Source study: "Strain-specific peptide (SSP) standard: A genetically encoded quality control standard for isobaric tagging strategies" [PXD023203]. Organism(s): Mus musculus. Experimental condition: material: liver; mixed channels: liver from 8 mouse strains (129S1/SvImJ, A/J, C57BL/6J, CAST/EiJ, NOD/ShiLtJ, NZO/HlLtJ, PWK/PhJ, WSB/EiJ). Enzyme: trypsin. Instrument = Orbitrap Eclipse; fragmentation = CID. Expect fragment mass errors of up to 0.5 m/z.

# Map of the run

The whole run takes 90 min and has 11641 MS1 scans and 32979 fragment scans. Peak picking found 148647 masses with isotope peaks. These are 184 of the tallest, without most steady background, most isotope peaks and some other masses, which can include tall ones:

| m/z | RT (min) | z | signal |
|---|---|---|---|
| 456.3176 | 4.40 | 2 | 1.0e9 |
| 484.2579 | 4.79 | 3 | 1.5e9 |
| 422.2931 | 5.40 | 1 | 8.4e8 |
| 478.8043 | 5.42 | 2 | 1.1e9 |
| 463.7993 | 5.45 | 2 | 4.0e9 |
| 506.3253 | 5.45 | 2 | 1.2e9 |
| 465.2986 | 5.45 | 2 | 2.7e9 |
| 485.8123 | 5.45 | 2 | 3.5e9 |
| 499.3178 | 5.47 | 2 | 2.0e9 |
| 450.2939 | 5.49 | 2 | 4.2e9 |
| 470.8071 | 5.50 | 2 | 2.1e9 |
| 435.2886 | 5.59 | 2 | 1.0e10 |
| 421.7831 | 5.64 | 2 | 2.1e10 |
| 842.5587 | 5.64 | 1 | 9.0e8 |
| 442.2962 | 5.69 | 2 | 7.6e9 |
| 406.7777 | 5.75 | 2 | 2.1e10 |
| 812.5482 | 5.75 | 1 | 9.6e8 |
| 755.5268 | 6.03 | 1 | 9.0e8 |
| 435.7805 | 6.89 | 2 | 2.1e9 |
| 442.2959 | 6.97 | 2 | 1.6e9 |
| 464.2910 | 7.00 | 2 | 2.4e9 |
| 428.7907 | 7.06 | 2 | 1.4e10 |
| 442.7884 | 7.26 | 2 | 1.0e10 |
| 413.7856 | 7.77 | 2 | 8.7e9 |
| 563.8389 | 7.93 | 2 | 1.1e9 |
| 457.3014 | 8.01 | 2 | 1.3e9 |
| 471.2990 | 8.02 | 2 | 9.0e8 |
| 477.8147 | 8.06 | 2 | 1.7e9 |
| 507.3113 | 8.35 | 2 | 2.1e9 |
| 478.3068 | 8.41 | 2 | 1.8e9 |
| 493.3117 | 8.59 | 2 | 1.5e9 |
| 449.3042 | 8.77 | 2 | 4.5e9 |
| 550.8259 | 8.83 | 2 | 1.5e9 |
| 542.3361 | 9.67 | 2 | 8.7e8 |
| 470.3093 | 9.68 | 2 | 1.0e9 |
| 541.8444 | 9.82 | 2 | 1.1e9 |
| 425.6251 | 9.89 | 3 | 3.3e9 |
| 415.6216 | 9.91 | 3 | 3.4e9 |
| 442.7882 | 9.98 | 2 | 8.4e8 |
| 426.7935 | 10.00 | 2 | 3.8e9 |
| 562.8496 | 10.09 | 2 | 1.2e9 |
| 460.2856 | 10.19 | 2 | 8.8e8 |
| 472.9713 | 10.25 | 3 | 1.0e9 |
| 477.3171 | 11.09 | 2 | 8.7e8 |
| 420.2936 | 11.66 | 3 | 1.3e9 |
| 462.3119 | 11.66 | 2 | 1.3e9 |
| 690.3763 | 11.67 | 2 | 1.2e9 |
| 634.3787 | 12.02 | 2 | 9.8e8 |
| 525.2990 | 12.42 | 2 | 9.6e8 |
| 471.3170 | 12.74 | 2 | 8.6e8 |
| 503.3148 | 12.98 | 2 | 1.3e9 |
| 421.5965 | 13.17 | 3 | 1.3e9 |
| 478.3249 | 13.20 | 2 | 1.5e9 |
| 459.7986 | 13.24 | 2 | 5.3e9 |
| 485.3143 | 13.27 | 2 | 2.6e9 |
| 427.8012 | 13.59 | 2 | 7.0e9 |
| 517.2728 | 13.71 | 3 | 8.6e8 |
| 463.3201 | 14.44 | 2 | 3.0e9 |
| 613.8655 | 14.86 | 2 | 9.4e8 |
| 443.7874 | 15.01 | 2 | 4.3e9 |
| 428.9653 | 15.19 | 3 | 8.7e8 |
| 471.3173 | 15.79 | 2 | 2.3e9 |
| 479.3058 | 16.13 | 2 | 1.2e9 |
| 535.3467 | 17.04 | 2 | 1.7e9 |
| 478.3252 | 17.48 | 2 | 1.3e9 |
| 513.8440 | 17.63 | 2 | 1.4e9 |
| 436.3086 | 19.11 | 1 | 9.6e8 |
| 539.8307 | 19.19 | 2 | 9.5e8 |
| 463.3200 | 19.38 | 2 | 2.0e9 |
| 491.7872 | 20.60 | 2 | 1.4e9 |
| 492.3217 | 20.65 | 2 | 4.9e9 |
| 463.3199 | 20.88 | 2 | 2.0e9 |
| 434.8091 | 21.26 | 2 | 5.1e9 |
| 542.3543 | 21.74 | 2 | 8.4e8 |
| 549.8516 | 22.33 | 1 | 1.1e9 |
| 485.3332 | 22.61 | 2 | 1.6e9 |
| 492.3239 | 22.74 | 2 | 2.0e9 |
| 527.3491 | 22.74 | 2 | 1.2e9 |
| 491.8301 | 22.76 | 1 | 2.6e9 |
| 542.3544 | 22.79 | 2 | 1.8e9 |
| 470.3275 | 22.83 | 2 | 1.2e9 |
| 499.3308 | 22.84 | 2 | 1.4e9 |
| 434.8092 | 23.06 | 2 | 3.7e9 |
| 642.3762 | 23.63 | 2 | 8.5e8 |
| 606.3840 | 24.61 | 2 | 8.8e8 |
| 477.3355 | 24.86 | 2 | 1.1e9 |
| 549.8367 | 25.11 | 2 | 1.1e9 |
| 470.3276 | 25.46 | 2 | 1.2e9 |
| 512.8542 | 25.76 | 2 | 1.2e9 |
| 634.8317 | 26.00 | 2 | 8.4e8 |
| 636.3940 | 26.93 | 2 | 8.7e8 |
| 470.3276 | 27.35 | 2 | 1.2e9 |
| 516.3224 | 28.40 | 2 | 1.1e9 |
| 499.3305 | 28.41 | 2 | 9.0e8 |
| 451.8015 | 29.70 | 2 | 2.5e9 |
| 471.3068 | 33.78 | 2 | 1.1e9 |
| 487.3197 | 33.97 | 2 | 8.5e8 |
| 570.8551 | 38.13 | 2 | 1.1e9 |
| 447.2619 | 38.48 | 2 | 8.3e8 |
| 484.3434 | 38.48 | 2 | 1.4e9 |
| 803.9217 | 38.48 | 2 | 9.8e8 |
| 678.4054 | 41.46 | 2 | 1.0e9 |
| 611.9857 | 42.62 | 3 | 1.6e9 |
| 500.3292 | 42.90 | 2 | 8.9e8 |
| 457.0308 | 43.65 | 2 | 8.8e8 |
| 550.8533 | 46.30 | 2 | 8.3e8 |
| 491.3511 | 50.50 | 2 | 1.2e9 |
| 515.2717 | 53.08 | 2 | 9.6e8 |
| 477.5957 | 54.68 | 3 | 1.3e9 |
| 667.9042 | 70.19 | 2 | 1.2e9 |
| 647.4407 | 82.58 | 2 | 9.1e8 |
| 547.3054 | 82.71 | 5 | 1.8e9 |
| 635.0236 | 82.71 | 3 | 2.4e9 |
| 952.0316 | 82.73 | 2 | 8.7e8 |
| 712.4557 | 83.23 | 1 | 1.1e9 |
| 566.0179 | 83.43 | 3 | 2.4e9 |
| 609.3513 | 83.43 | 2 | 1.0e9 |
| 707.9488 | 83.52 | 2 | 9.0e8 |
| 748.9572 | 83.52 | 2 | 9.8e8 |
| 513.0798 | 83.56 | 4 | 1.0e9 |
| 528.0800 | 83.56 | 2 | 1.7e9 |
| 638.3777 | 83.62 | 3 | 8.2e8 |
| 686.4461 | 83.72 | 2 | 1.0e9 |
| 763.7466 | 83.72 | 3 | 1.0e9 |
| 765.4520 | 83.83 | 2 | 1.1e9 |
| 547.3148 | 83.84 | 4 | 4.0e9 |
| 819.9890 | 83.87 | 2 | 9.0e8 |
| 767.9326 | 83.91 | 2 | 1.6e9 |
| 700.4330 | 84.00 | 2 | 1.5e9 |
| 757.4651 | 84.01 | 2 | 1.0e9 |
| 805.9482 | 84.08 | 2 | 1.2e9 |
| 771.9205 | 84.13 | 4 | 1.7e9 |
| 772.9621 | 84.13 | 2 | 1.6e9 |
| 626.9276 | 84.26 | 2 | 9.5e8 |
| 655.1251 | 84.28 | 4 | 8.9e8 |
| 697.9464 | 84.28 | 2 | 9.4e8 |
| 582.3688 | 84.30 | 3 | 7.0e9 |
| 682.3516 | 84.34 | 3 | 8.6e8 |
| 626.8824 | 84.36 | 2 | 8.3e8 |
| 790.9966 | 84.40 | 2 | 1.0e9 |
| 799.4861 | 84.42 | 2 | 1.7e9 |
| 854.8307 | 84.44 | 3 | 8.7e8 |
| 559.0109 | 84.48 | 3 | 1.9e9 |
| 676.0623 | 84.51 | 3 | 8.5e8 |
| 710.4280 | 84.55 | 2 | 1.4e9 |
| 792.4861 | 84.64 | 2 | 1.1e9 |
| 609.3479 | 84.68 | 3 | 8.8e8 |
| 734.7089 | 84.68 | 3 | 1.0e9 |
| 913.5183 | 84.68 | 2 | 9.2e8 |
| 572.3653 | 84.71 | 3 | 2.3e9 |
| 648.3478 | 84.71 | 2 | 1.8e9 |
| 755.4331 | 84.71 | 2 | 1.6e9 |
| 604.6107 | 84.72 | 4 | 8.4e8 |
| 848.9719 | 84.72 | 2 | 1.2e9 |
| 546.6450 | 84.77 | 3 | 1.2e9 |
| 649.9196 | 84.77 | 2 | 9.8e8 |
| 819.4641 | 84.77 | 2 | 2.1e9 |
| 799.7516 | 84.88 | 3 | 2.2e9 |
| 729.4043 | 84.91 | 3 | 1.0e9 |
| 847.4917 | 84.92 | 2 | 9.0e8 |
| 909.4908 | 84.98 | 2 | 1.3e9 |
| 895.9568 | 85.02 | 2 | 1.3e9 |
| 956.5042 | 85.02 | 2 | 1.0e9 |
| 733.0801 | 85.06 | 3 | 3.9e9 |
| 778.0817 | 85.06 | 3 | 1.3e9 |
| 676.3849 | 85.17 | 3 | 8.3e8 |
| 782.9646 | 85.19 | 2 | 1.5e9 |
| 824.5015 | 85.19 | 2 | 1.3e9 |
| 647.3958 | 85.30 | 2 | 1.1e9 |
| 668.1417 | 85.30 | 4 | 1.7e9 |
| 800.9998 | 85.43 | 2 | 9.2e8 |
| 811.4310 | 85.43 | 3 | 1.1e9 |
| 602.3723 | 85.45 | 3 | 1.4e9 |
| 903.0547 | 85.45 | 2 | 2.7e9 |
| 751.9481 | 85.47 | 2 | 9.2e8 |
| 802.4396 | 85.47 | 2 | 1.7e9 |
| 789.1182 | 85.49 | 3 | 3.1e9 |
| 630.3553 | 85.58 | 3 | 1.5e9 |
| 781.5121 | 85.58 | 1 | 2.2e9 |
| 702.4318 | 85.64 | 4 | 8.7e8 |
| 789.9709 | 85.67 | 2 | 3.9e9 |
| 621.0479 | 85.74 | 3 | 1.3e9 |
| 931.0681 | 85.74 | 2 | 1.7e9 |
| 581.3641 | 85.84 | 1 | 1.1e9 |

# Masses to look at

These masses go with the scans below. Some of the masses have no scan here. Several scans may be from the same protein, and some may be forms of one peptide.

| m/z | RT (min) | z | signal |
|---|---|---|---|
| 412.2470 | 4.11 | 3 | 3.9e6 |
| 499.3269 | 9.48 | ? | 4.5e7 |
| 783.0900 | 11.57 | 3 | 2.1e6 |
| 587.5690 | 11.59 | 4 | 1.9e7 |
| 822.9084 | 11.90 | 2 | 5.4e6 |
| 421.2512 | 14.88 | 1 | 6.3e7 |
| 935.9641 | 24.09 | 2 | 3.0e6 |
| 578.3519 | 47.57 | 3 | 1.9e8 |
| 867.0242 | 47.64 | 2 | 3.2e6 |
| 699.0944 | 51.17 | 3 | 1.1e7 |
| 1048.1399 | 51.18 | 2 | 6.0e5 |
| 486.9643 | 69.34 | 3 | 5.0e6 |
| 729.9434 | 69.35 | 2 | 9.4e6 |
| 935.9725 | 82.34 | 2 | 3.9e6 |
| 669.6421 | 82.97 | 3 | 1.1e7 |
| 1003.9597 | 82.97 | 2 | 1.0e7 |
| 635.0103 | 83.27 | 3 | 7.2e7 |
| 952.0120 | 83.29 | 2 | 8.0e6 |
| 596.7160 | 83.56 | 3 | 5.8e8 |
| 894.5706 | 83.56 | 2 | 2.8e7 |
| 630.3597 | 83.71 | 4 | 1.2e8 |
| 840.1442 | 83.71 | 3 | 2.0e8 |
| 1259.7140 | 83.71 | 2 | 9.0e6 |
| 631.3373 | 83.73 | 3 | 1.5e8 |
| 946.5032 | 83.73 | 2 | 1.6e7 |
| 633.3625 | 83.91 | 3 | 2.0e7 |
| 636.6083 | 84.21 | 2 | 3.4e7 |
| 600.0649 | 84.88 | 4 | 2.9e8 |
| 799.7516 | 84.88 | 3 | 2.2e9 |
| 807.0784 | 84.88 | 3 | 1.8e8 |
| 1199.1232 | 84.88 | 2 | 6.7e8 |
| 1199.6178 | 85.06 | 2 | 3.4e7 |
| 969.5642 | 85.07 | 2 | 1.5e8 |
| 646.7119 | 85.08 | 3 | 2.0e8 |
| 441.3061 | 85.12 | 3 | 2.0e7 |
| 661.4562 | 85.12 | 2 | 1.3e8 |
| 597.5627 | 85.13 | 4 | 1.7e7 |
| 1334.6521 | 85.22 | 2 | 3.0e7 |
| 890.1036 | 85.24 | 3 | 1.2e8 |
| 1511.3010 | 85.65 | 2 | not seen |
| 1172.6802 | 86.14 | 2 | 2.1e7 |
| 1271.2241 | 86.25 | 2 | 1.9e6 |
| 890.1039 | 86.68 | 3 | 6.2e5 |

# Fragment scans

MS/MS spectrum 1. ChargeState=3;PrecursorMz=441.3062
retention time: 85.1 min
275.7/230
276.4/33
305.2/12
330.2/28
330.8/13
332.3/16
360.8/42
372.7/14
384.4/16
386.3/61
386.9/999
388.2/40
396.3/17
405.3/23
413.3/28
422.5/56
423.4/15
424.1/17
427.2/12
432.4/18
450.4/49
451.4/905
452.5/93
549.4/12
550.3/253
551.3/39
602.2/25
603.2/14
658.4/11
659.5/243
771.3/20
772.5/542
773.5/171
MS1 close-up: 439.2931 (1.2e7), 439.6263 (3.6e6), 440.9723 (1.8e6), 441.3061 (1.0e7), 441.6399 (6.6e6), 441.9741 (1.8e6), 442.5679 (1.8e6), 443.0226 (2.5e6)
Peak labels: 451.4 (y1+ +K[+304.2071]), 550.3 (y2+ +V), 275.7 (y2++), 360.8 (y4++ +GL), 659.5 (b4+), 330.2 (b4++), 772.5 (b5+ +L), 386.9 (b5++), 452.5 (y1+ M+1), 551.3 (y2+ M+1), 773.5 (b5+ M+1)
Rank 1: [+304.2071]-IIAGLVK[+304.2071] 0.99
Protein: Flavin-containing monooxygenase 5 (Fmo5, P97872)

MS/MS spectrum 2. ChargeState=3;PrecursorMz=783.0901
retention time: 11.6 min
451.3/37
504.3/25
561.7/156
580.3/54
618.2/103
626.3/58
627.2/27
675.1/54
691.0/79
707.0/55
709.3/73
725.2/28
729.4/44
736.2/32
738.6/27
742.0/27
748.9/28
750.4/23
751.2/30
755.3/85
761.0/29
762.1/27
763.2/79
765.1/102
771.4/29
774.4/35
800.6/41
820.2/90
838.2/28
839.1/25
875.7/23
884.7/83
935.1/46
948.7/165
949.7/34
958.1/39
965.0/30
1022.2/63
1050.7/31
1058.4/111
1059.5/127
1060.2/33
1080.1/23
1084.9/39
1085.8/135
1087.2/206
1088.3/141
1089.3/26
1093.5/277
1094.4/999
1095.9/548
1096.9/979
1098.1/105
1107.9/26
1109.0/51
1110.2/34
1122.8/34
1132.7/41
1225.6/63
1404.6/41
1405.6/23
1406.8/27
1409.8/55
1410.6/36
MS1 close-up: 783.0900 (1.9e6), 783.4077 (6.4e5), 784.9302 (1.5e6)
Peak labels: 451.3 (y1+ +K[+304.2071]), 580.3 (y2+ +E), 709.3 (y3+ +E), 1096.9 (y6+ +EEE), 1225.6 (y7+ +E), 748.9 (y9++ +RD), 965.0 (y10++ +K[+304.2071]), 1122.8 (b4+), 561.7 (b4++), 626.3 (b5++ +E), 691.0 (b6++ +E), 755.3 (b7++ +E), 820.2 (b8++ +E), 884.7 (b9++ +E), 948.7 (b10++ +E)
Rank 1: [+304.2071]-NK[+304.2071]RDEEEEEEK[+304.2071] 0.99
Protein: Calnexin (Canx, P35564)

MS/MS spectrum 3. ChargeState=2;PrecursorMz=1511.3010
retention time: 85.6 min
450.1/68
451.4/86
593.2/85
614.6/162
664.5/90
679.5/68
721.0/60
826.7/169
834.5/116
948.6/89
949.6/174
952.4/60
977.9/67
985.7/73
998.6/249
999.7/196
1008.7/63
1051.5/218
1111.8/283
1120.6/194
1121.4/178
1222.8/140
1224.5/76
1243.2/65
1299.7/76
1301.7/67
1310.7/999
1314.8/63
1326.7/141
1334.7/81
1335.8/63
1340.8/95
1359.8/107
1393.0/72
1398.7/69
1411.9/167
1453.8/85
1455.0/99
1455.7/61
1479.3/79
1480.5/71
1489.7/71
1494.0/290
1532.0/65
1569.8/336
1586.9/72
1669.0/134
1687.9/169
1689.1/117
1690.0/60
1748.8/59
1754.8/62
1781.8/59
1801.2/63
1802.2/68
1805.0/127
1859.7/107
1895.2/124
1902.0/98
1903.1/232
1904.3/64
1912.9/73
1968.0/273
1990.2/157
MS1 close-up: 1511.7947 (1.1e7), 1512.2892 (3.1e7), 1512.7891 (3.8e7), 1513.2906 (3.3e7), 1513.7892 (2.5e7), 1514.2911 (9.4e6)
Peak labels: 451.4 (y1+ +K[+304.2071]), 614.6 (y2+ +Y), 826.7 (y4+ +IV), 998.6 (y6+ +GD), 1111.8 (y7+ +L), 1586.9 (y11+), 1687.9 (y12+ +T), 1801.2 (y13+ +I), 1902.0 (y14+ +T), 834.5 (b5+), 948.6 (b6+ +N), 1120.6 (b8+ +GD), 1334.7 (b10+ +TI), 1781.8 (b14+), 1222.8 (y8-H2O+), 1455.7 (y10-NH3+), 1569.8 (y11-NH3+), 999.7 (y6+ M+1), 1335.8 (b10+ M+1), 1802.2 (y13+ M+1)
Rank 1: [+304.2071]-SVTELNGDTITNTMT[+27.9949]LGDIVYK[+304.2071] 0.70; else [+304.2071]-SVTELNGDTITNT[+27.9949]MTLGDIVYK[+304.2071] 0.20
Protein: Fatty acid-binding protein, liver (Fabp1, P12710)

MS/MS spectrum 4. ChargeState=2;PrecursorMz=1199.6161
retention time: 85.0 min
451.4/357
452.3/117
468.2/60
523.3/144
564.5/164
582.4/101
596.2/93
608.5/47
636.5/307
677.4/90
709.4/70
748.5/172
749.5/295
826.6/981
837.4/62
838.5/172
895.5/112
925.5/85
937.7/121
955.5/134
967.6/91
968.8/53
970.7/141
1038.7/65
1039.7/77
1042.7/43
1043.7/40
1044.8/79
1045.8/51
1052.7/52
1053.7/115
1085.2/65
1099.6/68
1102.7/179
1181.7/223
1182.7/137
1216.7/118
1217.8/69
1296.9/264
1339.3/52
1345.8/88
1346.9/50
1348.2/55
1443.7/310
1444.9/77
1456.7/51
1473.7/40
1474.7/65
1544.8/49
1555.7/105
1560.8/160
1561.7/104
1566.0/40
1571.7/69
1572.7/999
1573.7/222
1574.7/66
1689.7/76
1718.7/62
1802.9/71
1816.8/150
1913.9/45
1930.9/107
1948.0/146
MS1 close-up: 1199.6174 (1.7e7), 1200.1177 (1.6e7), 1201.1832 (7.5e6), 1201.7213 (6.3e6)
Peak labels: 451.4 (y1+ +K[+304.2071]), 582.4 (y2+ +M), 826.6 (y4+ +PF), 955.5 (y5+ +E), 1102.7 (y6+ +F), 1216.7 (y7+ +N), 1345.8 (y8+ +E), 1473.7 (y9+ +Q), 1560.8 (y10+ +S), 1802.9 (y12+ +LQ[+0.9840]), 468.2 (b1+ +[+304.2071]-Y), 596.2 (b2+ +Q), 709.4 (b3+ +L), 838.5 (b4+ +Q[+0.9840]), 925.5 (b5+ +S), 1053.7 (b6+ +Q), 1182.7 (b7+ +E), 1296.9 (b8+ +N), 1443.7 (b9+ +F), 1572.7 (b10+ +E), 1816.8 (b12+ +PF), 1948.0 (b13+ +M), 1456.7 (y9-NH3+), 1913.9 (y13-NH3+), 1544.8 (a10+), 1930.9 (y13+ or b13-NH3+), 452.3 (y1+ M+1), 1217.8 (y7+ M+1), 1346.9 (y8+ M+1), 1444.9 (b9+ M+1), 1561.7 (y10+ M+1), 1573.7 (b10+ M+1)
Rank 1: [+304.2071]-YQLQ[+0.9840]SQENFEPFMK[+304.2071] 0.85; else [+304.2071]-YQLQSQ[+0.9840]ENFEPFMK[+304.2071] 0.05; else [+304.2071]-YQLQSQEN[+0.9840]FEPFMK[+304.2071] 0.05
Protein: Fatty acid-binding protein, liver (Fabp1, P12710)

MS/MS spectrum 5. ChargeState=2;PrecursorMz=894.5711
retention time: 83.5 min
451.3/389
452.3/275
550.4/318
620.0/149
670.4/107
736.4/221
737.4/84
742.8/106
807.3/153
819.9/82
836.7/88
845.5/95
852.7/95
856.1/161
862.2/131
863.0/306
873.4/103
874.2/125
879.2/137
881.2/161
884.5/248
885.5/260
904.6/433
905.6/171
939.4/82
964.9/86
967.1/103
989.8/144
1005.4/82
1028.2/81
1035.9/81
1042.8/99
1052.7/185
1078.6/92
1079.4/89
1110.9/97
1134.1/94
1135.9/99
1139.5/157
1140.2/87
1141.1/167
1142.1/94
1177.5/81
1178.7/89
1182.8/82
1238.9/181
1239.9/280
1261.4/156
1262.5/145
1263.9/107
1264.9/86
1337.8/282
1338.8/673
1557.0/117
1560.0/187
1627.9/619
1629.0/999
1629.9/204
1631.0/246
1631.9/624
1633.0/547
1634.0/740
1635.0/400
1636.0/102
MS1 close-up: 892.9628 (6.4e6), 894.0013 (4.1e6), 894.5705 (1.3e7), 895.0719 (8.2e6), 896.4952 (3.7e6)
Peak labels: 451.3 (y1+ +K[+304.2071]), 550.4 (y2+ +V), 736.4 (y3+ +W), 904.6 (y5+ +PA), 452.3 (b1+ +[+304.2071]-F), 884.5 (b2+ +K[+304.2071]), 1052.7 (b4+ +PA), 1238.9 (b5+ +W), 620.0 (b5++), 1337.8 (b6+ +V), 885.5 (parent-H2O++), 737.4 (y3+ M+1), 905.6 (y5+ M+1)
Rank 1: [+304.2071]-FK[+304.2071]PAWVK[+304.2071] 0.99
Protein: Carboxylesterase 3A (Ces3a, Q63880) (or a close relative)

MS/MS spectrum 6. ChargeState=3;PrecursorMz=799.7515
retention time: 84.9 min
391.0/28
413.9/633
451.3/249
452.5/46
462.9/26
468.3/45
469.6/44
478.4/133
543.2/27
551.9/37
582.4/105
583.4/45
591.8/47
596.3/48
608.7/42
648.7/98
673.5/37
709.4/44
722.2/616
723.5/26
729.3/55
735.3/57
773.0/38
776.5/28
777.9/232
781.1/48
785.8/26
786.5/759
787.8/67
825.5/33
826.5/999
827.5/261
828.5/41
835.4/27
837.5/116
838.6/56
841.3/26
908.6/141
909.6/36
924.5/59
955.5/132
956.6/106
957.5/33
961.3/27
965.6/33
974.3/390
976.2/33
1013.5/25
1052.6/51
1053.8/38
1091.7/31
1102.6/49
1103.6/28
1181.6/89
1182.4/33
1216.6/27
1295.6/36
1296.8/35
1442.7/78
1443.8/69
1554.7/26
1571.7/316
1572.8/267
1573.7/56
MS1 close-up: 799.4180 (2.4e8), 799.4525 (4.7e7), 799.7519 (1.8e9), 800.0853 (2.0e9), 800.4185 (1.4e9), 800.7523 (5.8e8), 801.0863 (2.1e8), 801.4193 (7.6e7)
Against scan 4, the neutral mass is about 0.98 Da lighter. Shared peaks include that scan's b2+, b3+, y1+, y2+, y4+, y5+, y6+ and y7+.
Peak labels: 451.3 (y1+ +K[+304.2071]), 582.4 (y2+ +M), 729.3 (y3+ +F), 826.5 (y4+ +P), 413.9 (y4++), 955.5 (y5+ +E), 478.4 (y5++), 1102.6 (y6+ +F), 551.9 (y6++), 1216.6 (y7+ +N), 608.7 (y7++), 673.5 (y8++ +E), 468.3 (b1+ +[+304.2071]-Y), 596.3 (b2+ +Q), 709.4 (b3+ +L), 837.5 (b4+ +Q), 924.5 (b5+ +S), 1052.6 (b6+ +Q), 1181.6 (b7+ +E), 1295.6 (b8+ +N), 648.7 (b8++), 1442.7 (b9+ +F), 722.2 (b9++), 1571.7 (b10+ +E), 786.5 (b10++), 908.6 (b12++ +PF), 974.3 (b13++ +M), 1554.7 (b10-NH3+), 583.4 (y2+ M+1), 827.5 (y4+ M+1), 838.6 (b4+ M+1), 1103.6 (y6+ M+1), 1182.4 (b7+ M+1), 1296.8 (b8+ M+1), 1443.8 (b9+ M+1), 1572.8 (b10+ M+1)
Rank 1: [+304.2071]-YQLQSQENFEPFMK[+304.2071] 0.99
Protein: Fatty acid-binding protein, liver (Fabp1, P12710)

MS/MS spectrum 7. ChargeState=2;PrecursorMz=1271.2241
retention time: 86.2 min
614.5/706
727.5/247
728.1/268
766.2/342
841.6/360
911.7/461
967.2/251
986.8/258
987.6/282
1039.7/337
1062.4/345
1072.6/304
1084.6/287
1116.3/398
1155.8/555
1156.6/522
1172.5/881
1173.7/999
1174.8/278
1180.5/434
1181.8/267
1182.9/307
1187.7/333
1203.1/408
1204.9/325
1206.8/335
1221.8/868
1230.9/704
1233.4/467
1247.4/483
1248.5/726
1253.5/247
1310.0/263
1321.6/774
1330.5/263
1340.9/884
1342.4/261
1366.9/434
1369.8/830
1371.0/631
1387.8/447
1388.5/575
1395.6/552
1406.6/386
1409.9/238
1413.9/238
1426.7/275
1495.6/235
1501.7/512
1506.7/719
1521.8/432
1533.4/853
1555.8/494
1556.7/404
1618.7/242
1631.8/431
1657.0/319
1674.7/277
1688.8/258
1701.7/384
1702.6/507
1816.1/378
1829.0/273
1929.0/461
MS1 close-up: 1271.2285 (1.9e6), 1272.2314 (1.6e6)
Peak labels: 986.8 (y9+), 1172.5 (y11+ +GE), 1501.7 (y14+ +DVD), 1701.7 (y16+ +AE), 727.5 (b4+), 911.7 (b6+ +IA), 1155.8 (b8+ +ED), 1369.8 (b10+ +VD), 1426.7 (b11+ +G), 1555.8 (b12+ +E), 614.5 (y5+ or b3+), 1556.7 (b12+ M+1)
Rank 1: [+304.2071]-PLVIIAEDVDGEALSTLVLNR 0.85; else something else 0.15
Protein: 60 kDa heat shock protein, mitochondrial (Hspd1, P63038)

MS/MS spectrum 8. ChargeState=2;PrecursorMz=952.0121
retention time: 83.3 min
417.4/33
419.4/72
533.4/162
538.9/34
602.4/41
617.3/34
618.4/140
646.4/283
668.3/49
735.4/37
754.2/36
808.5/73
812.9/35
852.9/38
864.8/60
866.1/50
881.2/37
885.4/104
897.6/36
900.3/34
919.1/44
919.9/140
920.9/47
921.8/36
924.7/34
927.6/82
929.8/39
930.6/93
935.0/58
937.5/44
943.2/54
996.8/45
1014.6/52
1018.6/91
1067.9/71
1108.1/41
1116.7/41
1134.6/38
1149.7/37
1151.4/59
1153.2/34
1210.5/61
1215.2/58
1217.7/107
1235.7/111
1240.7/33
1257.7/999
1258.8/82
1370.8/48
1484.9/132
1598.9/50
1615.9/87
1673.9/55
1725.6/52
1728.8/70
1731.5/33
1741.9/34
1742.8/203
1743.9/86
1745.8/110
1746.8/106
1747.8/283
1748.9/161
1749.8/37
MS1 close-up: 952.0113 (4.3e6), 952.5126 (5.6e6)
Peak labels: 417.4 (y3+ +ELR), 617.3 (y5+ +TV), 885.4 (y7+ +MH), 1257.7 (y10+ +PFQ), 1484.9 (y12+ +NI), 419.4 (b1+ +[+304.2071]-N), 533.4 (b2+ +N), 646.4 (b3+ +I), 1018.6 (b6+ +PFQ), 1149.7 (b7+ +M), 1615.9 (b11+), 1728.8 (b12+ +L), 1240.7 (y10-NH3+), 1598.9 (b11-NH3+), 618.4 (a3+), 943.2 (parent-H2O++), 1258.8 (y10+ M+1)
Rank 1: [+304.2071]-NNIPFQMHTVELR 0.99
Protein: Glutathione S-transferase theta-1 (Gstt1, Q64471)

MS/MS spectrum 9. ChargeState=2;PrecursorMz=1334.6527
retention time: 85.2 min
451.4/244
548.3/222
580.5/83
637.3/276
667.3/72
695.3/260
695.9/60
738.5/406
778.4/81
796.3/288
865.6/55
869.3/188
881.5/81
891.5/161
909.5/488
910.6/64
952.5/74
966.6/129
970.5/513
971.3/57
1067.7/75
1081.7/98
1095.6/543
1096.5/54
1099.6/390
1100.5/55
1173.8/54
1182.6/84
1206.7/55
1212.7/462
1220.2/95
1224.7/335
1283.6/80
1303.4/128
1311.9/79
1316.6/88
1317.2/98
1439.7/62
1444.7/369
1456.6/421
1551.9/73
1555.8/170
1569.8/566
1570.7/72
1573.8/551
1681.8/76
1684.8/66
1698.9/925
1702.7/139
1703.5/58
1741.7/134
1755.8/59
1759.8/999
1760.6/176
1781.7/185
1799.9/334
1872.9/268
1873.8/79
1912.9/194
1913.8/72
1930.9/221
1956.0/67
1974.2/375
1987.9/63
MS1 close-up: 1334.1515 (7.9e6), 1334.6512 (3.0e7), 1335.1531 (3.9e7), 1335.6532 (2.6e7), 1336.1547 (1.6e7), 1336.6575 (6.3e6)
Peak labels: 451.4 (y1+ +K[+304.2071]), 580.5 (y2+ +E), 637.3 (y3+ +G), 738.5 (y4+ +T), 869.3 (y5+ +M), 970.5 (y6+ +T), 1099.6 (y7+ +E), 1212.7 (y8+ +L), 1444.7 (y10+ +CE), 1573.8 (y11+ +E), 1702.7 (y12+ +E), 1759.8 (y13+ +G), 1872.9 (y14+ +L), 1974.2 (y15+ +T), 548.3 (b2+ +[+304.2071]-NE), 695.3 (b3+ +F), 796.3 (b4+ +T), 909.5 (b5+ +L), 966.6 (b6+ +G), 1095.6 (b7+ +E), 1224.7 (b8+ +E), 1456.6 (b10+ +CE), 1569.8 (b11+ +L), 1698.9 (b12+ +E), 1799.9 (b13+ +T), 1930.9 (b14+ +M), 952.5 (y6-H2O+), 1081.7 (y7-H2O+), 1555.8 (y11-H2O+), 1684.8 (y12-H2O+), 1741.7 (y13-H2O+), 1956.0 (y15-H2O+), 778.4 (b4-H2O+), 891.5 (b5-H2O+), 1206.7 (b8-H2O+), 1439.7 (b10-NH3+), 1551.9 (b11-H2O+), 1681.8 (b12-NH3+), 1781.7 (b13-H2O+), 1912.9 (b14-H2O+), 667.3 (a3+), 881.5 (a5+), 1067.7 (a7+), 910.6 (b5+ M+1), 971.3 (y6+ M+1), 1096.5 (b7+ M+1), 1100.5 (y7+ M+1), 1570.7 (b11+ M+1), 1703.5 (y12+ M+1), 1760.6 (y13+ M+1), 1873.8 (y14+ M+1)
Rank 1: [+304.2071]-NEFTLGEECELETMTGEK[+304.2071] 0.99
Protein: Fatty acid-binding protein, liver (Fabp1, P12710)

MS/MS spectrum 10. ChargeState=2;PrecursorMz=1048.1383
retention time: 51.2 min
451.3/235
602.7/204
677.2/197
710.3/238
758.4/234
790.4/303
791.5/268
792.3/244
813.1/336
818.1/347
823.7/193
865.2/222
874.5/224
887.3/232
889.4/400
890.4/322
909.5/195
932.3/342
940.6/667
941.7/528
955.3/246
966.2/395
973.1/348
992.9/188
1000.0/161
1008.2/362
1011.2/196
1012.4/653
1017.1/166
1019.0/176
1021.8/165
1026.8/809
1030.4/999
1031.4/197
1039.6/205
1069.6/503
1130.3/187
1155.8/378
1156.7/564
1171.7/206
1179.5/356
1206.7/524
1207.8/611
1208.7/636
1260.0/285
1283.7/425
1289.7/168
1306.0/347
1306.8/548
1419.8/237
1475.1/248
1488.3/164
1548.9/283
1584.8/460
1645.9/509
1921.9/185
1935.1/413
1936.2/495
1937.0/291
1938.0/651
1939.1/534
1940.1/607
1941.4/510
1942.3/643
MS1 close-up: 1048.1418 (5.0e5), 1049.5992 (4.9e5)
Peak labels: 451.3 (y1+ +K[+304.2071]), 940.6 (y3+ +GK[+304.2071]), 1069.6 (y4+ +E), 1206.7 (y5+ +H), 1306.0 (y6+ +V), 710.3 (y7++ +I), 818.1 (y9++ +SE), 677.2 (b4+), 790.4 (b5+ +I), 889.4 (b6+ +V), 1155.8 (b8+ +HE)
Rank 1: [+304.2071]-GVSEIVHEGK[+304.2071]K[+304.2071] 0.99
Protein: Fatty acid-binding protein, liver (Fabp1, P12710)

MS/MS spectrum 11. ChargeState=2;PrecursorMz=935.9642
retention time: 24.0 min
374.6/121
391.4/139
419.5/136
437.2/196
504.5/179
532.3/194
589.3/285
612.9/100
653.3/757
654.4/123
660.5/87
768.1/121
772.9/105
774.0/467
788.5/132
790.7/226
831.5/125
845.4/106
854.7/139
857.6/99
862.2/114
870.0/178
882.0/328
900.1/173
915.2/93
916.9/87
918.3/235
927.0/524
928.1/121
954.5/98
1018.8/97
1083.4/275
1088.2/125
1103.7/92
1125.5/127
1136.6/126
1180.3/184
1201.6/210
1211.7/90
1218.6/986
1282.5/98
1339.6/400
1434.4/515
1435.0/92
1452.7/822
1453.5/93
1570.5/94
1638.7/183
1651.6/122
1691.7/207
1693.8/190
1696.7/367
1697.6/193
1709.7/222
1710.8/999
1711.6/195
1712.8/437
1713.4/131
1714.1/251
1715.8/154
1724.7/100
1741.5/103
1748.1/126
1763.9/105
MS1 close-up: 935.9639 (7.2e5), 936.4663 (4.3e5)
Peak labels: 437.2 (y3+ +YVR), 653.3 (y5+ +SE), 1083.4 (y9+), 1282.5 (y11+ +AQ), 1339.6 (y12+ +G), 1452.7 (y13+ +I), 532.3 (b2+ +[+304.2071]-NI), 589.3 (b3+ +G), 660.5 (b4+ +A), 788.5 (b5+ +Q), 1218.6 (b9+), 1696.7 (b13+), 857.6 (b6-H2O+), 1201.6 (b9-NH3+), 927.0 (parent-H2O++), 654.4 (y5+ M+1), 1453.5 (y13+ M+1), 1697.6 (b13+ M+1)
Rank 1: [+304.2071]-NIGAQSNNDSEYVR 0.99
Protein: Cytochrome P450 4V2 (Cyp4v2, Q9DBW0)

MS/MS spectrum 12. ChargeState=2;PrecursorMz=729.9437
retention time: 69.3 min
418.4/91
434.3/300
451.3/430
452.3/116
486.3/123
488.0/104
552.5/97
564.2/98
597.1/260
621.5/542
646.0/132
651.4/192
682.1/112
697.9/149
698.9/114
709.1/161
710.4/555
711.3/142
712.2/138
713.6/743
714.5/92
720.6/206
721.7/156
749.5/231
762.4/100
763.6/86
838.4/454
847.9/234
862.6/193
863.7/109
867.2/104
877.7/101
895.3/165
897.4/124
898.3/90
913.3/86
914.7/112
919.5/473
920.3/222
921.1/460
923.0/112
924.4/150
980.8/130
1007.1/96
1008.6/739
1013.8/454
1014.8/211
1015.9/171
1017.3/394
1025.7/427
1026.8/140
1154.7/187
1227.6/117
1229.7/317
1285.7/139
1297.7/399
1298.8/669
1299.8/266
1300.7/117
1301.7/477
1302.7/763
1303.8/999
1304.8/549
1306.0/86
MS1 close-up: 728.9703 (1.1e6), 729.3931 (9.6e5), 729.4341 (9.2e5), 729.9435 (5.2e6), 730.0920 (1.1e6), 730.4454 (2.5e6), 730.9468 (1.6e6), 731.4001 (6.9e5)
Peak labels: 451.3 (y1+ +K[+304.2071]), 621.5 (y3+ +GL), 749.5 (y4+ +Q), 862.6 (y5+ +I), 1025.7 (y6+ +Y), 434.3 (b1+ +[+304.2071]-E), 710.4 (b3+ +YI), 838.4 (b4+ +Q), 1008.6 (b6+ +GL), 452.3 (y1+ M+1), 711.3 (b3+ M+1), 863.7 (y5+ M+1), 1026.8 (y6+ M+1)
Rank 1: [+304.2071]-EYIQGLK[+304.2071] 0.99
Protein: All-trans-retinol 13,14-reductase (Retsat, Q64FW2)

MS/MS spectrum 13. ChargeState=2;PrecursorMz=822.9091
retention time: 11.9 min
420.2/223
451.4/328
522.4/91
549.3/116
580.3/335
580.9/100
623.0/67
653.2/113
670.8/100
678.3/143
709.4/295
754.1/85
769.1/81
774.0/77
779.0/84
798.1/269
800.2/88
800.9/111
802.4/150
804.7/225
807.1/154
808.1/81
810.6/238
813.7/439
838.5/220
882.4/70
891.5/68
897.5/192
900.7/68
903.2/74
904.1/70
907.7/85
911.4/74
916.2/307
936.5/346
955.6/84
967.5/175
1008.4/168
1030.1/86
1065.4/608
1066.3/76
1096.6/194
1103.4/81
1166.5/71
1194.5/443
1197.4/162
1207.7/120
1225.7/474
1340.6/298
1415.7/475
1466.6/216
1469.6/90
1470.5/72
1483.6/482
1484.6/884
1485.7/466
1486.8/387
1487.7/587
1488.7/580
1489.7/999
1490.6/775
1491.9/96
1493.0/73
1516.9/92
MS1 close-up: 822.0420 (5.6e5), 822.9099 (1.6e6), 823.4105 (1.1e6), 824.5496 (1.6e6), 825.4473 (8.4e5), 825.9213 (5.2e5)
Against scan 2, the neutral mass is about 702.44 Da lighter. Recurring here: that scan's y1+, y2+, y3+, y6+ and y7+. Moved by the same mass: that scan's b4+ to 420.2 (b1+ here).
Peak labels: 451.4 (y1+ +K[+304.2071]), 580.3 (y2+ +E), 709.4 (y3+ +E), 838.5 (y4+ +E), 967.5 (y5+ +E), 1096.6 (y6+ +E), 1225.7 (y7+ +E), 420.2 (b1+ +[+304.2071]-D), 549.3 (b2+ +E), 678.3 (b3+ +E), 936.5 (b5+ +EE), 1065.4 (b6+ +E), 1194.5 (b7+ +E), 1207.7 (y7-H2O+), 1166.5 (a7+), 813.7 (parent-H2O++), 1066.3 (b6+ M+1)
Rank 1: [+304.2071]-DEEEEEEK[+304.2071] 0.99
Protein: Calnexin (Canx, P35564) (or a close relative)

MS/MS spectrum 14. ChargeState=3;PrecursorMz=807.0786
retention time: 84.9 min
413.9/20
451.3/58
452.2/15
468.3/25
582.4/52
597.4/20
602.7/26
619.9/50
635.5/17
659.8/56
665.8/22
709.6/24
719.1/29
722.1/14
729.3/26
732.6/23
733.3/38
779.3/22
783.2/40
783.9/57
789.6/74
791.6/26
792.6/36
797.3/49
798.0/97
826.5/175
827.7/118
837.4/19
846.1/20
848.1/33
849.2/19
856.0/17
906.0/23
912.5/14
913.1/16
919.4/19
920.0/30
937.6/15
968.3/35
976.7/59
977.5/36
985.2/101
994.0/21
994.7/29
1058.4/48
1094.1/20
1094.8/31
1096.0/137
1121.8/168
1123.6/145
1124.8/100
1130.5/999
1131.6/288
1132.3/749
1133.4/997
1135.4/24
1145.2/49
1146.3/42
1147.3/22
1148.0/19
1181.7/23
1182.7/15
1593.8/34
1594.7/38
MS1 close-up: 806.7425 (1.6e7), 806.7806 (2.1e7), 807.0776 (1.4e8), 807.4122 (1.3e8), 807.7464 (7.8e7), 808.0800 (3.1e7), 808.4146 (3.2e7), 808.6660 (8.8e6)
Peak labels: no assignments
Rank 1: unassigned

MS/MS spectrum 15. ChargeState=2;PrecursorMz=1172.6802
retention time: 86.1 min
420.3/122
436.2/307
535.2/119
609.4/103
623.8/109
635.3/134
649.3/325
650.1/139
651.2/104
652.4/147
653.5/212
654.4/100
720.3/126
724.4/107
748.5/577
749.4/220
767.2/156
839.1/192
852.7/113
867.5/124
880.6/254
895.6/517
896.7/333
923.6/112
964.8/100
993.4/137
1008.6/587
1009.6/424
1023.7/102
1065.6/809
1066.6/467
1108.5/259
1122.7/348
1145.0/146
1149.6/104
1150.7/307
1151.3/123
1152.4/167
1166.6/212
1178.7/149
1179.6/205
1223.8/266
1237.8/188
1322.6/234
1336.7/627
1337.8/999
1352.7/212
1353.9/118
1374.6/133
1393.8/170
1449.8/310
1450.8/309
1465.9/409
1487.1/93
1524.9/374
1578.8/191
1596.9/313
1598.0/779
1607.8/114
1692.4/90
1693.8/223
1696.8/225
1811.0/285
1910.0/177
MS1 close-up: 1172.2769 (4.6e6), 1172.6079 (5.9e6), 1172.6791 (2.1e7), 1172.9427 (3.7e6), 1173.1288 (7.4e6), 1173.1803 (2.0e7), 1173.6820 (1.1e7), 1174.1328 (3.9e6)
Peak labels: 652.4 (y6+), 1166.6 (y11+), 1336.7 (y13+ +GI), 1449.8 (y14+ +L), 1596.9 (y15+ +F), 436.2 (b1+ +[+304.2071]-M), 535.2 (b2+ +V), 649.3 (b3+ +N), 748.5 (b4+ +V), 895.6 (b5+ +F), 1008.6 (b6+ +L), 1065.6 (b7+ +G), 1178.7 (b8+ +I), 635.3 (y6-NH3+), 1149.6 (y11-NH3+), 867.5 (a5+), 1150.7 (a8+), 749.4 (b4+ M+1), 896.7 (b5+ M+1), 1009.6 (b6+ M+1), 1066.6 (b7+ M+1), 1450.8 (y14+ M+1)
Rank 1: [+304.2071]-MVNVFLGIPFAQAPLGPLR 0.99
Protein: Carboxylesterase 3A (Ces3a, Q63880)

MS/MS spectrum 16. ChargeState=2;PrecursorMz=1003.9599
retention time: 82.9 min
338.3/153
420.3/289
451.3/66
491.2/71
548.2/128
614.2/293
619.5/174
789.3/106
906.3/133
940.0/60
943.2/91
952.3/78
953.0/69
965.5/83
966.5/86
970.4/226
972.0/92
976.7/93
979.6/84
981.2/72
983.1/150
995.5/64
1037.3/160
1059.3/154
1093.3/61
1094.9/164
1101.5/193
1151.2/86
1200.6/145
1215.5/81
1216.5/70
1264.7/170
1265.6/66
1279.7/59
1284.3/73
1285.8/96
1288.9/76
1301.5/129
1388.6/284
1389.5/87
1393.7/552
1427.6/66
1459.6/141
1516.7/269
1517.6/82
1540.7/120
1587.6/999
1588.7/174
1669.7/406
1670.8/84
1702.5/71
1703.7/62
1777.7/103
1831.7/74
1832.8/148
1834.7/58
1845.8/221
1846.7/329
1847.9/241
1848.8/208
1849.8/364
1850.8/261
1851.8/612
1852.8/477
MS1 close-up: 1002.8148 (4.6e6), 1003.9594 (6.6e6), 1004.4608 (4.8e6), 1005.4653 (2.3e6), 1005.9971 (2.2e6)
Peak labels: 338.3 (y2+ +YR), 614.2 (y4+ +FE), 906.3 (y6+ +YE), 1200.6 (y8+ +YM), 1301.5 (y9+ +T), 1388.6 (y10+ +S), 1459.6 (y11+ +A), 1516.7 (y12+ +G), 1587.6 (y13+ +A), 420.3 (b1+ +[+304.2071]-D), 491.2 (b2+ +A), 619.5 (b4+ +GA), 970.4 (b7+ +STY), 1101.5 (b8+ +M), 1264.7 (b9+ +Y), 1393.7 (b10+ +E), 1540.7 (b11+ +F), 1669.7 (b12+ +E), 1832.8 (b13+ +Y), 1265.6 (b9+ M+1), 1389.5 (y10+ M+1), 1517.6 (y12+ M+1), 1588.7 (y13+ M+1), 1670.8 (b12+ M+1)
Rank 1: [+304.2071]-DAGASTYMYEFEYR 0.99
Protein: Carboxylesterase 1D (Ces1d, Q8VCT4)

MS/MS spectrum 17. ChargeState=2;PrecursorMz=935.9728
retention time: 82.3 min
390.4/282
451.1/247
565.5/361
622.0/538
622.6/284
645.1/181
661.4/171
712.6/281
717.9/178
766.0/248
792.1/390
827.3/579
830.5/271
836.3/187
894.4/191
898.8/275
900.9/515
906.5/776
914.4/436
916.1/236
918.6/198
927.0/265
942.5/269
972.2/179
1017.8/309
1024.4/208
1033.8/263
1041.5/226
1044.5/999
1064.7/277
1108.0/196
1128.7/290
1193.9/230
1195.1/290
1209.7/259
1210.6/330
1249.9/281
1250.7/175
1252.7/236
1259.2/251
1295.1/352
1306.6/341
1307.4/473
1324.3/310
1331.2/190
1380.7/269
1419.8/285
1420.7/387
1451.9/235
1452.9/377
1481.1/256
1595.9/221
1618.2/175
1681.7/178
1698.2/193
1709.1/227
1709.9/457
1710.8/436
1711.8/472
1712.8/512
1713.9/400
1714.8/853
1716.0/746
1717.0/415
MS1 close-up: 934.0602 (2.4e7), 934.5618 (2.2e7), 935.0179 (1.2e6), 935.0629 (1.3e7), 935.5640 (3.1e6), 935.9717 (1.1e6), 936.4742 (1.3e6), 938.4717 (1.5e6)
Peak labels: 451.1 (y1+ +K[+304.2071]), 830.5 (y4+ +SYE), 1044.5 (y6+ +DV), 1306.6 (y8+ +FD), 565.5 (b2+ +[+304.2071]-EM), 712.6 (b3+ +F), 827.3 (b4+ +D), 942.5 (b5+ +D), 1041.5 (b6+ +V), 1128.7 (b7+ +S), 1420.7 (b9+ +YE), 1419.8 (y9-H2O+), 927.0 (parent-H2O++)
Rank 1: [+304.2071]-EMFDDVSYEK[+304.2071] 0.99
Protein: Endoplasmic reticulum aminopeptidase 1 (Erap1, Q9EQH2)

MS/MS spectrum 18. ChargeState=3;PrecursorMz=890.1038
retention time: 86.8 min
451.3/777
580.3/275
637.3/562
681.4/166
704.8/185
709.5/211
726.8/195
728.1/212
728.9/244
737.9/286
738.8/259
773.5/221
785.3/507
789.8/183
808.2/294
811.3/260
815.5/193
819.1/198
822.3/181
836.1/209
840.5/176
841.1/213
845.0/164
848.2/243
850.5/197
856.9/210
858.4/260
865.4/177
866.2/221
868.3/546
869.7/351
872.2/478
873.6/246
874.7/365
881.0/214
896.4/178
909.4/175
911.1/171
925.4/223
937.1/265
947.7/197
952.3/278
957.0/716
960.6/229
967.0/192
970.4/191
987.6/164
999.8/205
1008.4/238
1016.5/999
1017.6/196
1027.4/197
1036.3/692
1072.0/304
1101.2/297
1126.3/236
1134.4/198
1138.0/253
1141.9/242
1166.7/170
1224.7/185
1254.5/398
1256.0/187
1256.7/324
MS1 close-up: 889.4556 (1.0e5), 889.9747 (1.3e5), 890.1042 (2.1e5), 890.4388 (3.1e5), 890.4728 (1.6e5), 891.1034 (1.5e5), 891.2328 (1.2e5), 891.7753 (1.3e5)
Same neutral mass as scan 9, in a different charge state, but 2 min later. Shared peaks include scan 9's b5+, b8+, y1+, y2+, y3+, y5+ and y6+.
Peak labels: 451.3 (y1+ +K[+304.2071]), 580.3 (y2+ +E), 637.3 (y3+ +G), 869.7 (y5+ +MT), 970.4 (y6+ +T), 937.1 (y14++), 987.6 (y15++ +T), 909.4 (b5+), 1224.7 (b8+ +GEE), 728.9 (b10++ +CE), 785.3 (b11++ +L), 1016.5 (b15++), 957.0 (b14-H2O++), 1036.3 (b16-H2O++)
Rank 1: [+304.2071]-NEFTLGEECELETMTGEK[+304.2071] 0.99
Protein: Fatty acid-binding protein, liver (Fabp1, P12710)

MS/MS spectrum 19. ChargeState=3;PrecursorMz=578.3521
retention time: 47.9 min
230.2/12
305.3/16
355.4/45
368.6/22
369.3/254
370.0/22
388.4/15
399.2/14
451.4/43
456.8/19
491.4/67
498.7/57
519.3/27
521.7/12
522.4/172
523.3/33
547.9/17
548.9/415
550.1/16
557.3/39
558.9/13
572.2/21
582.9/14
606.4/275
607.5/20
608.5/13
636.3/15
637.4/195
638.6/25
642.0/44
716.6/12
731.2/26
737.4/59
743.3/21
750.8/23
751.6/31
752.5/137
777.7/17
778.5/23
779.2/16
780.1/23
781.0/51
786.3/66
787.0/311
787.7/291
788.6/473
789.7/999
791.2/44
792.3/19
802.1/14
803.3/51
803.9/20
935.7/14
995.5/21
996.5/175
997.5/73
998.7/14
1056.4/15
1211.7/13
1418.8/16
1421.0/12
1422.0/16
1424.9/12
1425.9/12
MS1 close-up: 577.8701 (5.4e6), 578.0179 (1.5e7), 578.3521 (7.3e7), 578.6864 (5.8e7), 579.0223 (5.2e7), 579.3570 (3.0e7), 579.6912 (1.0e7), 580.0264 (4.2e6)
Peak labels: 451.4 (y1+ +K[+304.2071]), 522.4 (y2+ +A), 637.4 (y3+ +D), 752.5 (y4+ +D), 996.5 (y6+ +PF), 498.7 (y6++), 369.3 (b1++ +[+304.2071]-K[+304.2071]), 491.4 (b3++ +PF), 548.9 (b4++ +D), 1211.7 (b5+ +D), 606.4 (b5++), 642.0 (b6++ +A), 523.3 (y2+ M+1), 638.6 (y3+ M+1), 997.5 (y6+ M+1)
Rank 1: [+304.2071]-K[+304.2071]PFDDAK[+304.2071] 0.99
Protein: Glutathione S-transferase A3 (Gsta3, P30115)

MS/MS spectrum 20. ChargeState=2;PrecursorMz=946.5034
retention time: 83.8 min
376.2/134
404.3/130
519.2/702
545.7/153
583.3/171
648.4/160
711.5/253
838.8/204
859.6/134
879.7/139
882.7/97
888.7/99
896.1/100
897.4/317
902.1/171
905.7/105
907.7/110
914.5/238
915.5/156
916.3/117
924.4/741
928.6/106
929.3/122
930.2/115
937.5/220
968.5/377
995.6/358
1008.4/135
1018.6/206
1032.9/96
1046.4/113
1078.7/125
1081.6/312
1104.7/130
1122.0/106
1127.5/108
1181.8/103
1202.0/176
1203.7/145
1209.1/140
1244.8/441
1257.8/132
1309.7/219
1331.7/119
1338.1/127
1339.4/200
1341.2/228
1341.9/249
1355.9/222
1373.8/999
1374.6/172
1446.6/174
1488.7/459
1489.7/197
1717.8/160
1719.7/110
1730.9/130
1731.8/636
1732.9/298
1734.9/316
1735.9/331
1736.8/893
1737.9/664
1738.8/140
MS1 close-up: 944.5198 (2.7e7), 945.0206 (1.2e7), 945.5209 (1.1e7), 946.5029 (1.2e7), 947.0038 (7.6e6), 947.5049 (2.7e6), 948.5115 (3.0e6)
Peak labels: 583.3 (y5+), 711.5 (y6+ +Q), 897.4 (y7+ +W), 968.5 (y8+ +A), 1081.6 (y9+ +L), 1244.8 (y10+ +Y), 1373.8 (y11+ +E), 1488.7 (y12+ +D), 404.3 (b1+ +[+304.2071]-V), 519.2 (b2+ +D), 648.4 (b3+ +E), 924.4 (b5+ +YL), 995.6 (b6+ +A), 1181.8 (b7+ +W), 1309.7 (b8+ +Q), 1446.6 (b9+ +H), 1717.8 (b12+ +TGL), 859.6 (b12++), 376.2 (a1+), 937.5 (parent-H2O++), 1374.6 (y11+ M+1), 1489.7 (y12+ M+1)
Rank 1: [+304.2071]-VDEYLAWQHTGLR 0.99
Protein: Glutathione S-transferase theta-1 (Gstt1, Q64471)

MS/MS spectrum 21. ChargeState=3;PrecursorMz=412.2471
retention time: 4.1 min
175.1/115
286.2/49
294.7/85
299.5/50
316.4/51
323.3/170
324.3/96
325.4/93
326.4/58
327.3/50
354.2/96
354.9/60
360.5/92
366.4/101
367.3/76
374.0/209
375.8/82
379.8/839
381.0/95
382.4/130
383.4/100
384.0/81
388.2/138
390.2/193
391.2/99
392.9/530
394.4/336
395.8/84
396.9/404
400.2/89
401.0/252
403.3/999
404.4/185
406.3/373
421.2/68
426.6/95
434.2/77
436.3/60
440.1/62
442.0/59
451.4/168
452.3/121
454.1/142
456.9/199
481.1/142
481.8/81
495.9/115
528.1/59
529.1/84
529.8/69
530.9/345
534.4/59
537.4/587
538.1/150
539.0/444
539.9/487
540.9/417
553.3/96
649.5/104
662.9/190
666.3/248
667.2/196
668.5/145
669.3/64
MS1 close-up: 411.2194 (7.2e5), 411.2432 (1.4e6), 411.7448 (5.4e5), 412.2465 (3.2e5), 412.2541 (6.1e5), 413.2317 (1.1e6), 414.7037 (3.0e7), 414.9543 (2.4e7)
Peak labels: no assignments
Rank 1: not identified

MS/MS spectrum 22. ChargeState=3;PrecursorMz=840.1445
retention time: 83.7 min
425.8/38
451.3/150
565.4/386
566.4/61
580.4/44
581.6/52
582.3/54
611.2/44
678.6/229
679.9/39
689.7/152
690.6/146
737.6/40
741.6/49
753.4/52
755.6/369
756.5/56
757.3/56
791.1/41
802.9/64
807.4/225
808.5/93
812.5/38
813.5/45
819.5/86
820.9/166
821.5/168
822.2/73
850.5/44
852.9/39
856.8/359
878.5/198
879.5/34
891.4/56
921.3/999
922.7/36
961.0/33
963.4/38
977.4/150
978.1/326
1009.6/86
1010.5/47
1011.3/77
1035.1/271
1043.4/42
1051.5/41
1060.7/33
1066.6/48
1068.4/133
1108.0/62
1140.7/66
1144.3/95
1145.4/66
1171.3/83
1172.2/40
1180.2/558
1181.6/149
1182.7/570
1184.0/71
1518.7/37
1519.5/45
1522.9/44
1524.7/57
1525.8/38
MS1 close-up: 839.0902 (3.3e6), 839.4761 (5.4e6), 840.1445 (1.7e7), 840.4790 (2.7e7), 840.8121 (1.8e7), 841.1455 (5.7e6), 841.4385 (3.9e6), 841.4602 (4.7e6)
Peak labels: 451.3 (y1+ +K[+304.2071]), 565.4 (y2+ +N), 678.6 (y3+ +I), 807.4 (y4+ +E), 878.5 (y5+ +A), 1009.6 (y6+ +M), 1140.7 (y7+ +M), 891.4 (y13++), 737.6 (b1+ +[+304.2071]-K[+304.2071]), 850.5 (b2+ +L), 425.8 (b2++), 689.7 (b7++), 755.6 (b8++ +M), 820.9 (b9++ +M), 856.8 (b10++ +A), 921.3 (b11++ +E), 977.4 (b12++ +I), 566.4 (y2+ M+1), 808.5 (y4+ M+1), 879.5 (y5+ M+1), 1010.5 (y6+ M+1)
Rank 1: [+304.2071]-K[+304.2071]LPSQSEMMAEINK[+304.2071] 0.99
Protein: Flavin-containing monooxygenase 5 (Fmo5, P97872)

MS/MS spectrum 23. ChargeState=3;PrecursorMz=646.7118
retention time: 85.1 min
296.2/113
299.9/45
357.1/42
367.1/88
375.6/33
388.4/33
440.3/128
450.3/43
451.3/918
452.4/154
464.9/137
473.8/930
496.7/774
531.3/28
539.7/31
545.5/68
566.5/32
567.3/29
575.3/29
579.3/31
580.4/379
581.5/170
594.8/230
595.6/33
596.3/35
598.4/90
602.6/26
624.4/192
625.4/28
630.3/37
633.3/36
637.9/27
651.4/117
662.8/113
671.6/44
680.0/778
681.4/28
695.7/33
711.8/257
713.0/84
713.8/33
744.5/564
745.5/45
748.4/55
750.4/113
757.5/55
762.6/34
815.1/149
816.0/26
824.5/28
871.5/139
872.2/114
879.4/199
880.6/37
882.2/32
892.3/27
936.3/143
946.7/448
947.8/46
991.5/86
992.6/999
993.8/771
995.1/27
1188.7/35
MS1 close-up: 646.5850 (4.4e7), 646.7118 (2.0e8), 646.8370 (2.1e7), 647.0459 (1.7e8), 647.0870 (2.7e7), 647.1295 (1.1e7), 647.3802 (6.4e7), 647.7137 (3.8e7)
Peak labels: 451.3 (y1+ +K[+304.2071]), 580.4 (y2+ +E), 651.4 (y3+ +A), 750.4 (y4+ +V), 946.7 (y6+ +PV), 473.8 (y6++), 748.4 (b4+), 879.4 (b5+ +M), 440.3 (b5++), 992.6 (b6+ +I), 496.7 (b6++), 545.5 (b7++ +P), 1188.7 (b8+ +V), 594.8 (b8++), 680.0 (b10++ +VA), 744.5 (b11++ +E), 633.3 (y3-H2O+), 464.9 (y6-H2O++), 452.4 (y1+ M+1), 581.5 (y2+ M+1), 880.6 (b5+ M+1), 947.8 (y6+ M+1), 993.8 (b6+ M+1)
Rank 1: [+304.2071]-ISENMIPVVAEK[+304.2071] 0.99
Protein: Carboxylesterase 1D (Ces1d, Q8VCT4)

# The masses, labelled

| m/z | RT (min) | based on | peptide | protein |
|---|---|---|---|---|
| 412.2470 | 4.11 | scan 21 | unknown | - |
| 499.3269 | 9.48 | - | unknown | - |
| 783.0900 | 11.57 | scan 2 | [+304.2071]-NK[+304.2071]RDEEEEEEK[+304.2071] | Canx |
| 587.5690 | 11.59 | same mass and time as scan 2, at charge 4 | [+304.2071]-NK[+304.2071]RDEEEEEEK[+304.2071] | Canx |
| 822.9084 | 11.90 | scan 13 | [+304.2071]-DEEEEEEK[+304.2071] | Canx (or a close relative) |
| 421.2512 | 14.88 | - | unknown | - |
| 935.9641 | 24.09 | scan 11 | [+304.2071]-NIGAQSNNDSEYVR | Cyp4v2 |
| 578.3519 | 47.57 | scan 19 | [+304.2071]-K[+304.2071]PFDDAK[+304.2071] | Gsta3 |
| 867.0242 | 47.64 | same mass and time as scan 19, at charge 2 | [+304.2071]-K[+304.2071]PFDDAK[+304.2071] | Gsta3 |
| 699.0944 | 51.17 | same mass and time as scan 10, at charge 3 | [+304.2071]-GVSEIVHEGK[+304.2071]K[+304.2071] | Fabp1 |
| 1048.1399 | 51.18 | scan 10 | [+304.2071]-GVSEIVHEGK[+304.2071]K[+304.2071] | Fabp1 |
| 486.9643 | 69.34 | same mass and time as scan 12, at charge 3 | [+304.2071]-EYIQGLK[+304.2071] | Retsat |
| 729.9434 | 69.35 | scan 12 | [+304.2071]-EYIQGLK[+304.2071] | Retsat |
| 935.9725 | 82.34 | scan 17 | [+304.2071]-EMFDDVSYEK[+304.2071] | Erap1 |
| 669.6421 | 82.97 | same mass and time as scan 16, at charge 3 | [+304.2071]-DAGASTYMYEFEYR | Ces1d |
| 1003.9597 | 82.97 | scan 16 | [+304.2071]-DAGASTYMYEFEYR | Ces1d |
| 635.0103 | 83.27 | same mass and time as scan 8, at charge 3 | [+304.2071]-NNIPFQMHTVELR | Gstt1 |
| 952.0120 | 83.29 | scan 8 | [+304.2071]-NNIPFQMHTVELR | Gstt1 |
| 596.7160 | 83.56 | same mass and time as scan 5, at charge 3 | [+304.2071]-FK[+304.2071]PAWVK[+304.2071] | Ces3a (or a close relative) |
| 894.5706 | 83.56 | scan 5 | [+304.2071]-FK[+304.2071]PAWVK[+304.2071] | Ces3a (or a close relative) |
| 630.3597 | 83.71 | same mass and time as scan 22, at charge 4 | [+304.2071]-K[+304.2071]LPSQSEMMAEINK[+304.2071] | Fmo5 |
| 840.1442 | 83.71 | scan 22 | [+304.2071]-K[+304.2071]LPSQSEMMAEINK[+304.2071] | Fmo5 |
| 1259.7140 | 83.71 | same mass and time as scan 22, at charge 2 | [+304.2071]-K[+304.2071]LPSQSEMMAEINK[+304.2071] | Fmo5 |
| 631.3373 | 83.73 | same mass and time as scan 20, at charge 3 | [+304.2071]-VDEYLAWQHTGLR | Gstt1 |
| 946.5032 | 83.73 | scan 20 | [+304.2071]-VDEYLAWQHTGLR | Gstt1 |
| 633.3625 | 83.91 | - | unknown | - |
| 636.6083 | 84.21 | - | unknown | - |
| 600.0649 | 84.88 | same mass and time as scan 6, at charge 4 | [+304.2071]-YQLQSQENFEPFMK[+304.2071] | Fabp1 |
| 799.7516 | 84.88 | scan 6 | [+304.2071]-YQLQSQENFEPFMK[+304.2071] | Fabp1 |
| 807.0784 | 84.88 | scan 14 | unknown | - |
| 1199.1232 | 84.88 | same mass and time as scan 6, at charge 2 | [+304.2071]-YQLQSQENFEPFMK[+304.2071] | Fabp1 |
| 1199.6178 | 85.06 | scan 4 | [+304.2071]-YQLQ[+0.9840]SQENFEPFMK[+304.2071] (site uncertain) | Fabp1 |
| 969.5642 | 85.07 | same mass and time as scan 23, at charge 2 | [+304.2071]-ISENMIPVVAEK[+304.2071] | Ces1d |
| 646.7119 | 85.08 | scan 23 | [+304.2071]-ISENMIPVVAEK[+304.2071] | Ces1d |
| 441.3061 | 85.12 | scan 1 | [+304.2071]-IIAGLVK[+304.2071] | Fmo5 |
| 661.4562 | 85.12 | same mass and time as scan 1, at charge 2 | [+304.2071]-IIAGLVK[+304.2071] | Fmo5 |
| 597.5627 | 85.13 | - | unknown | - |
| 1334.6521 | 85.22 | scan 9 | [+304.2071]-NEFTLGEECELETMTGEK[+304.2071] | Fabp1 |
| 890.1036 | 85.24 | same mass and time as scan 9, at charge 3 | [+304.2071]-NEFTLGEECELETMTGEK[+304.2071] | Fabp1 |
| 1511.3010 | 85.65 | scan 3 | [+304.2071]-SVTELNGDTITNTMT[+27.9949]LGDIVYK[+304.2071] (site uncertain) | Fabp1 |
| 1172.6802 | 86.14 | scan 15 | [+304.2071]-MVNVFLGIPFAQAPLGPLR | Ces3a |
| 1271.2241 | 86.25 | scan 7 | [+304.2071]-PLVIIAEDVDGEALSTLVLNR | Hspd1 |
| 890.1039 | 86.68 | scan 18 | [+304.2071]-NEFTLGEECELETMTGEK[+304.2071] | Fabp1 |

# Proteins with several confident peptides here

- Scans 1 and 22: 2 peptides of Flavin-containing monooxygenase 5 (Fmo5, P97872). These scans cover residues 293-299 and 398-411 of its 533 residues.
- Scans 2 and 13: 2 peptides of Calnexin (Canx, P35564). These scans cover residues 536-546 of its 591 residues. 1 of the peptides could also come from a close relative.
- Scans 3, 4, 6, 9, 10 and 18: 4 peptides of Fatty acid-binding protein, liver (Fabp1, P12710). These scans cover residues 7-20, 37-47, 61-78 and 100-121 of its 127 residues.
- Scans 5 and 15: 2 peptides of Carboxylesterase 3A (Ces3a, Q63880). These scans cover residues 59-77 and 451-457 of its 571 residues. 1 of the peptides could also come from a close relative.
- Scans 8 and 20: 2 peptides of Glutathione S-transferase theta-1 (Gstt1, Q64471). These scans cover residues 24-36 and 95-107 of its 240 residues.
- Scans 16 and 23: 2 peptides of Carboxylesterase 1D (Ces1d, Q8VCT4). These scans cover residues 389-400 and 437-450 of its 565 residues.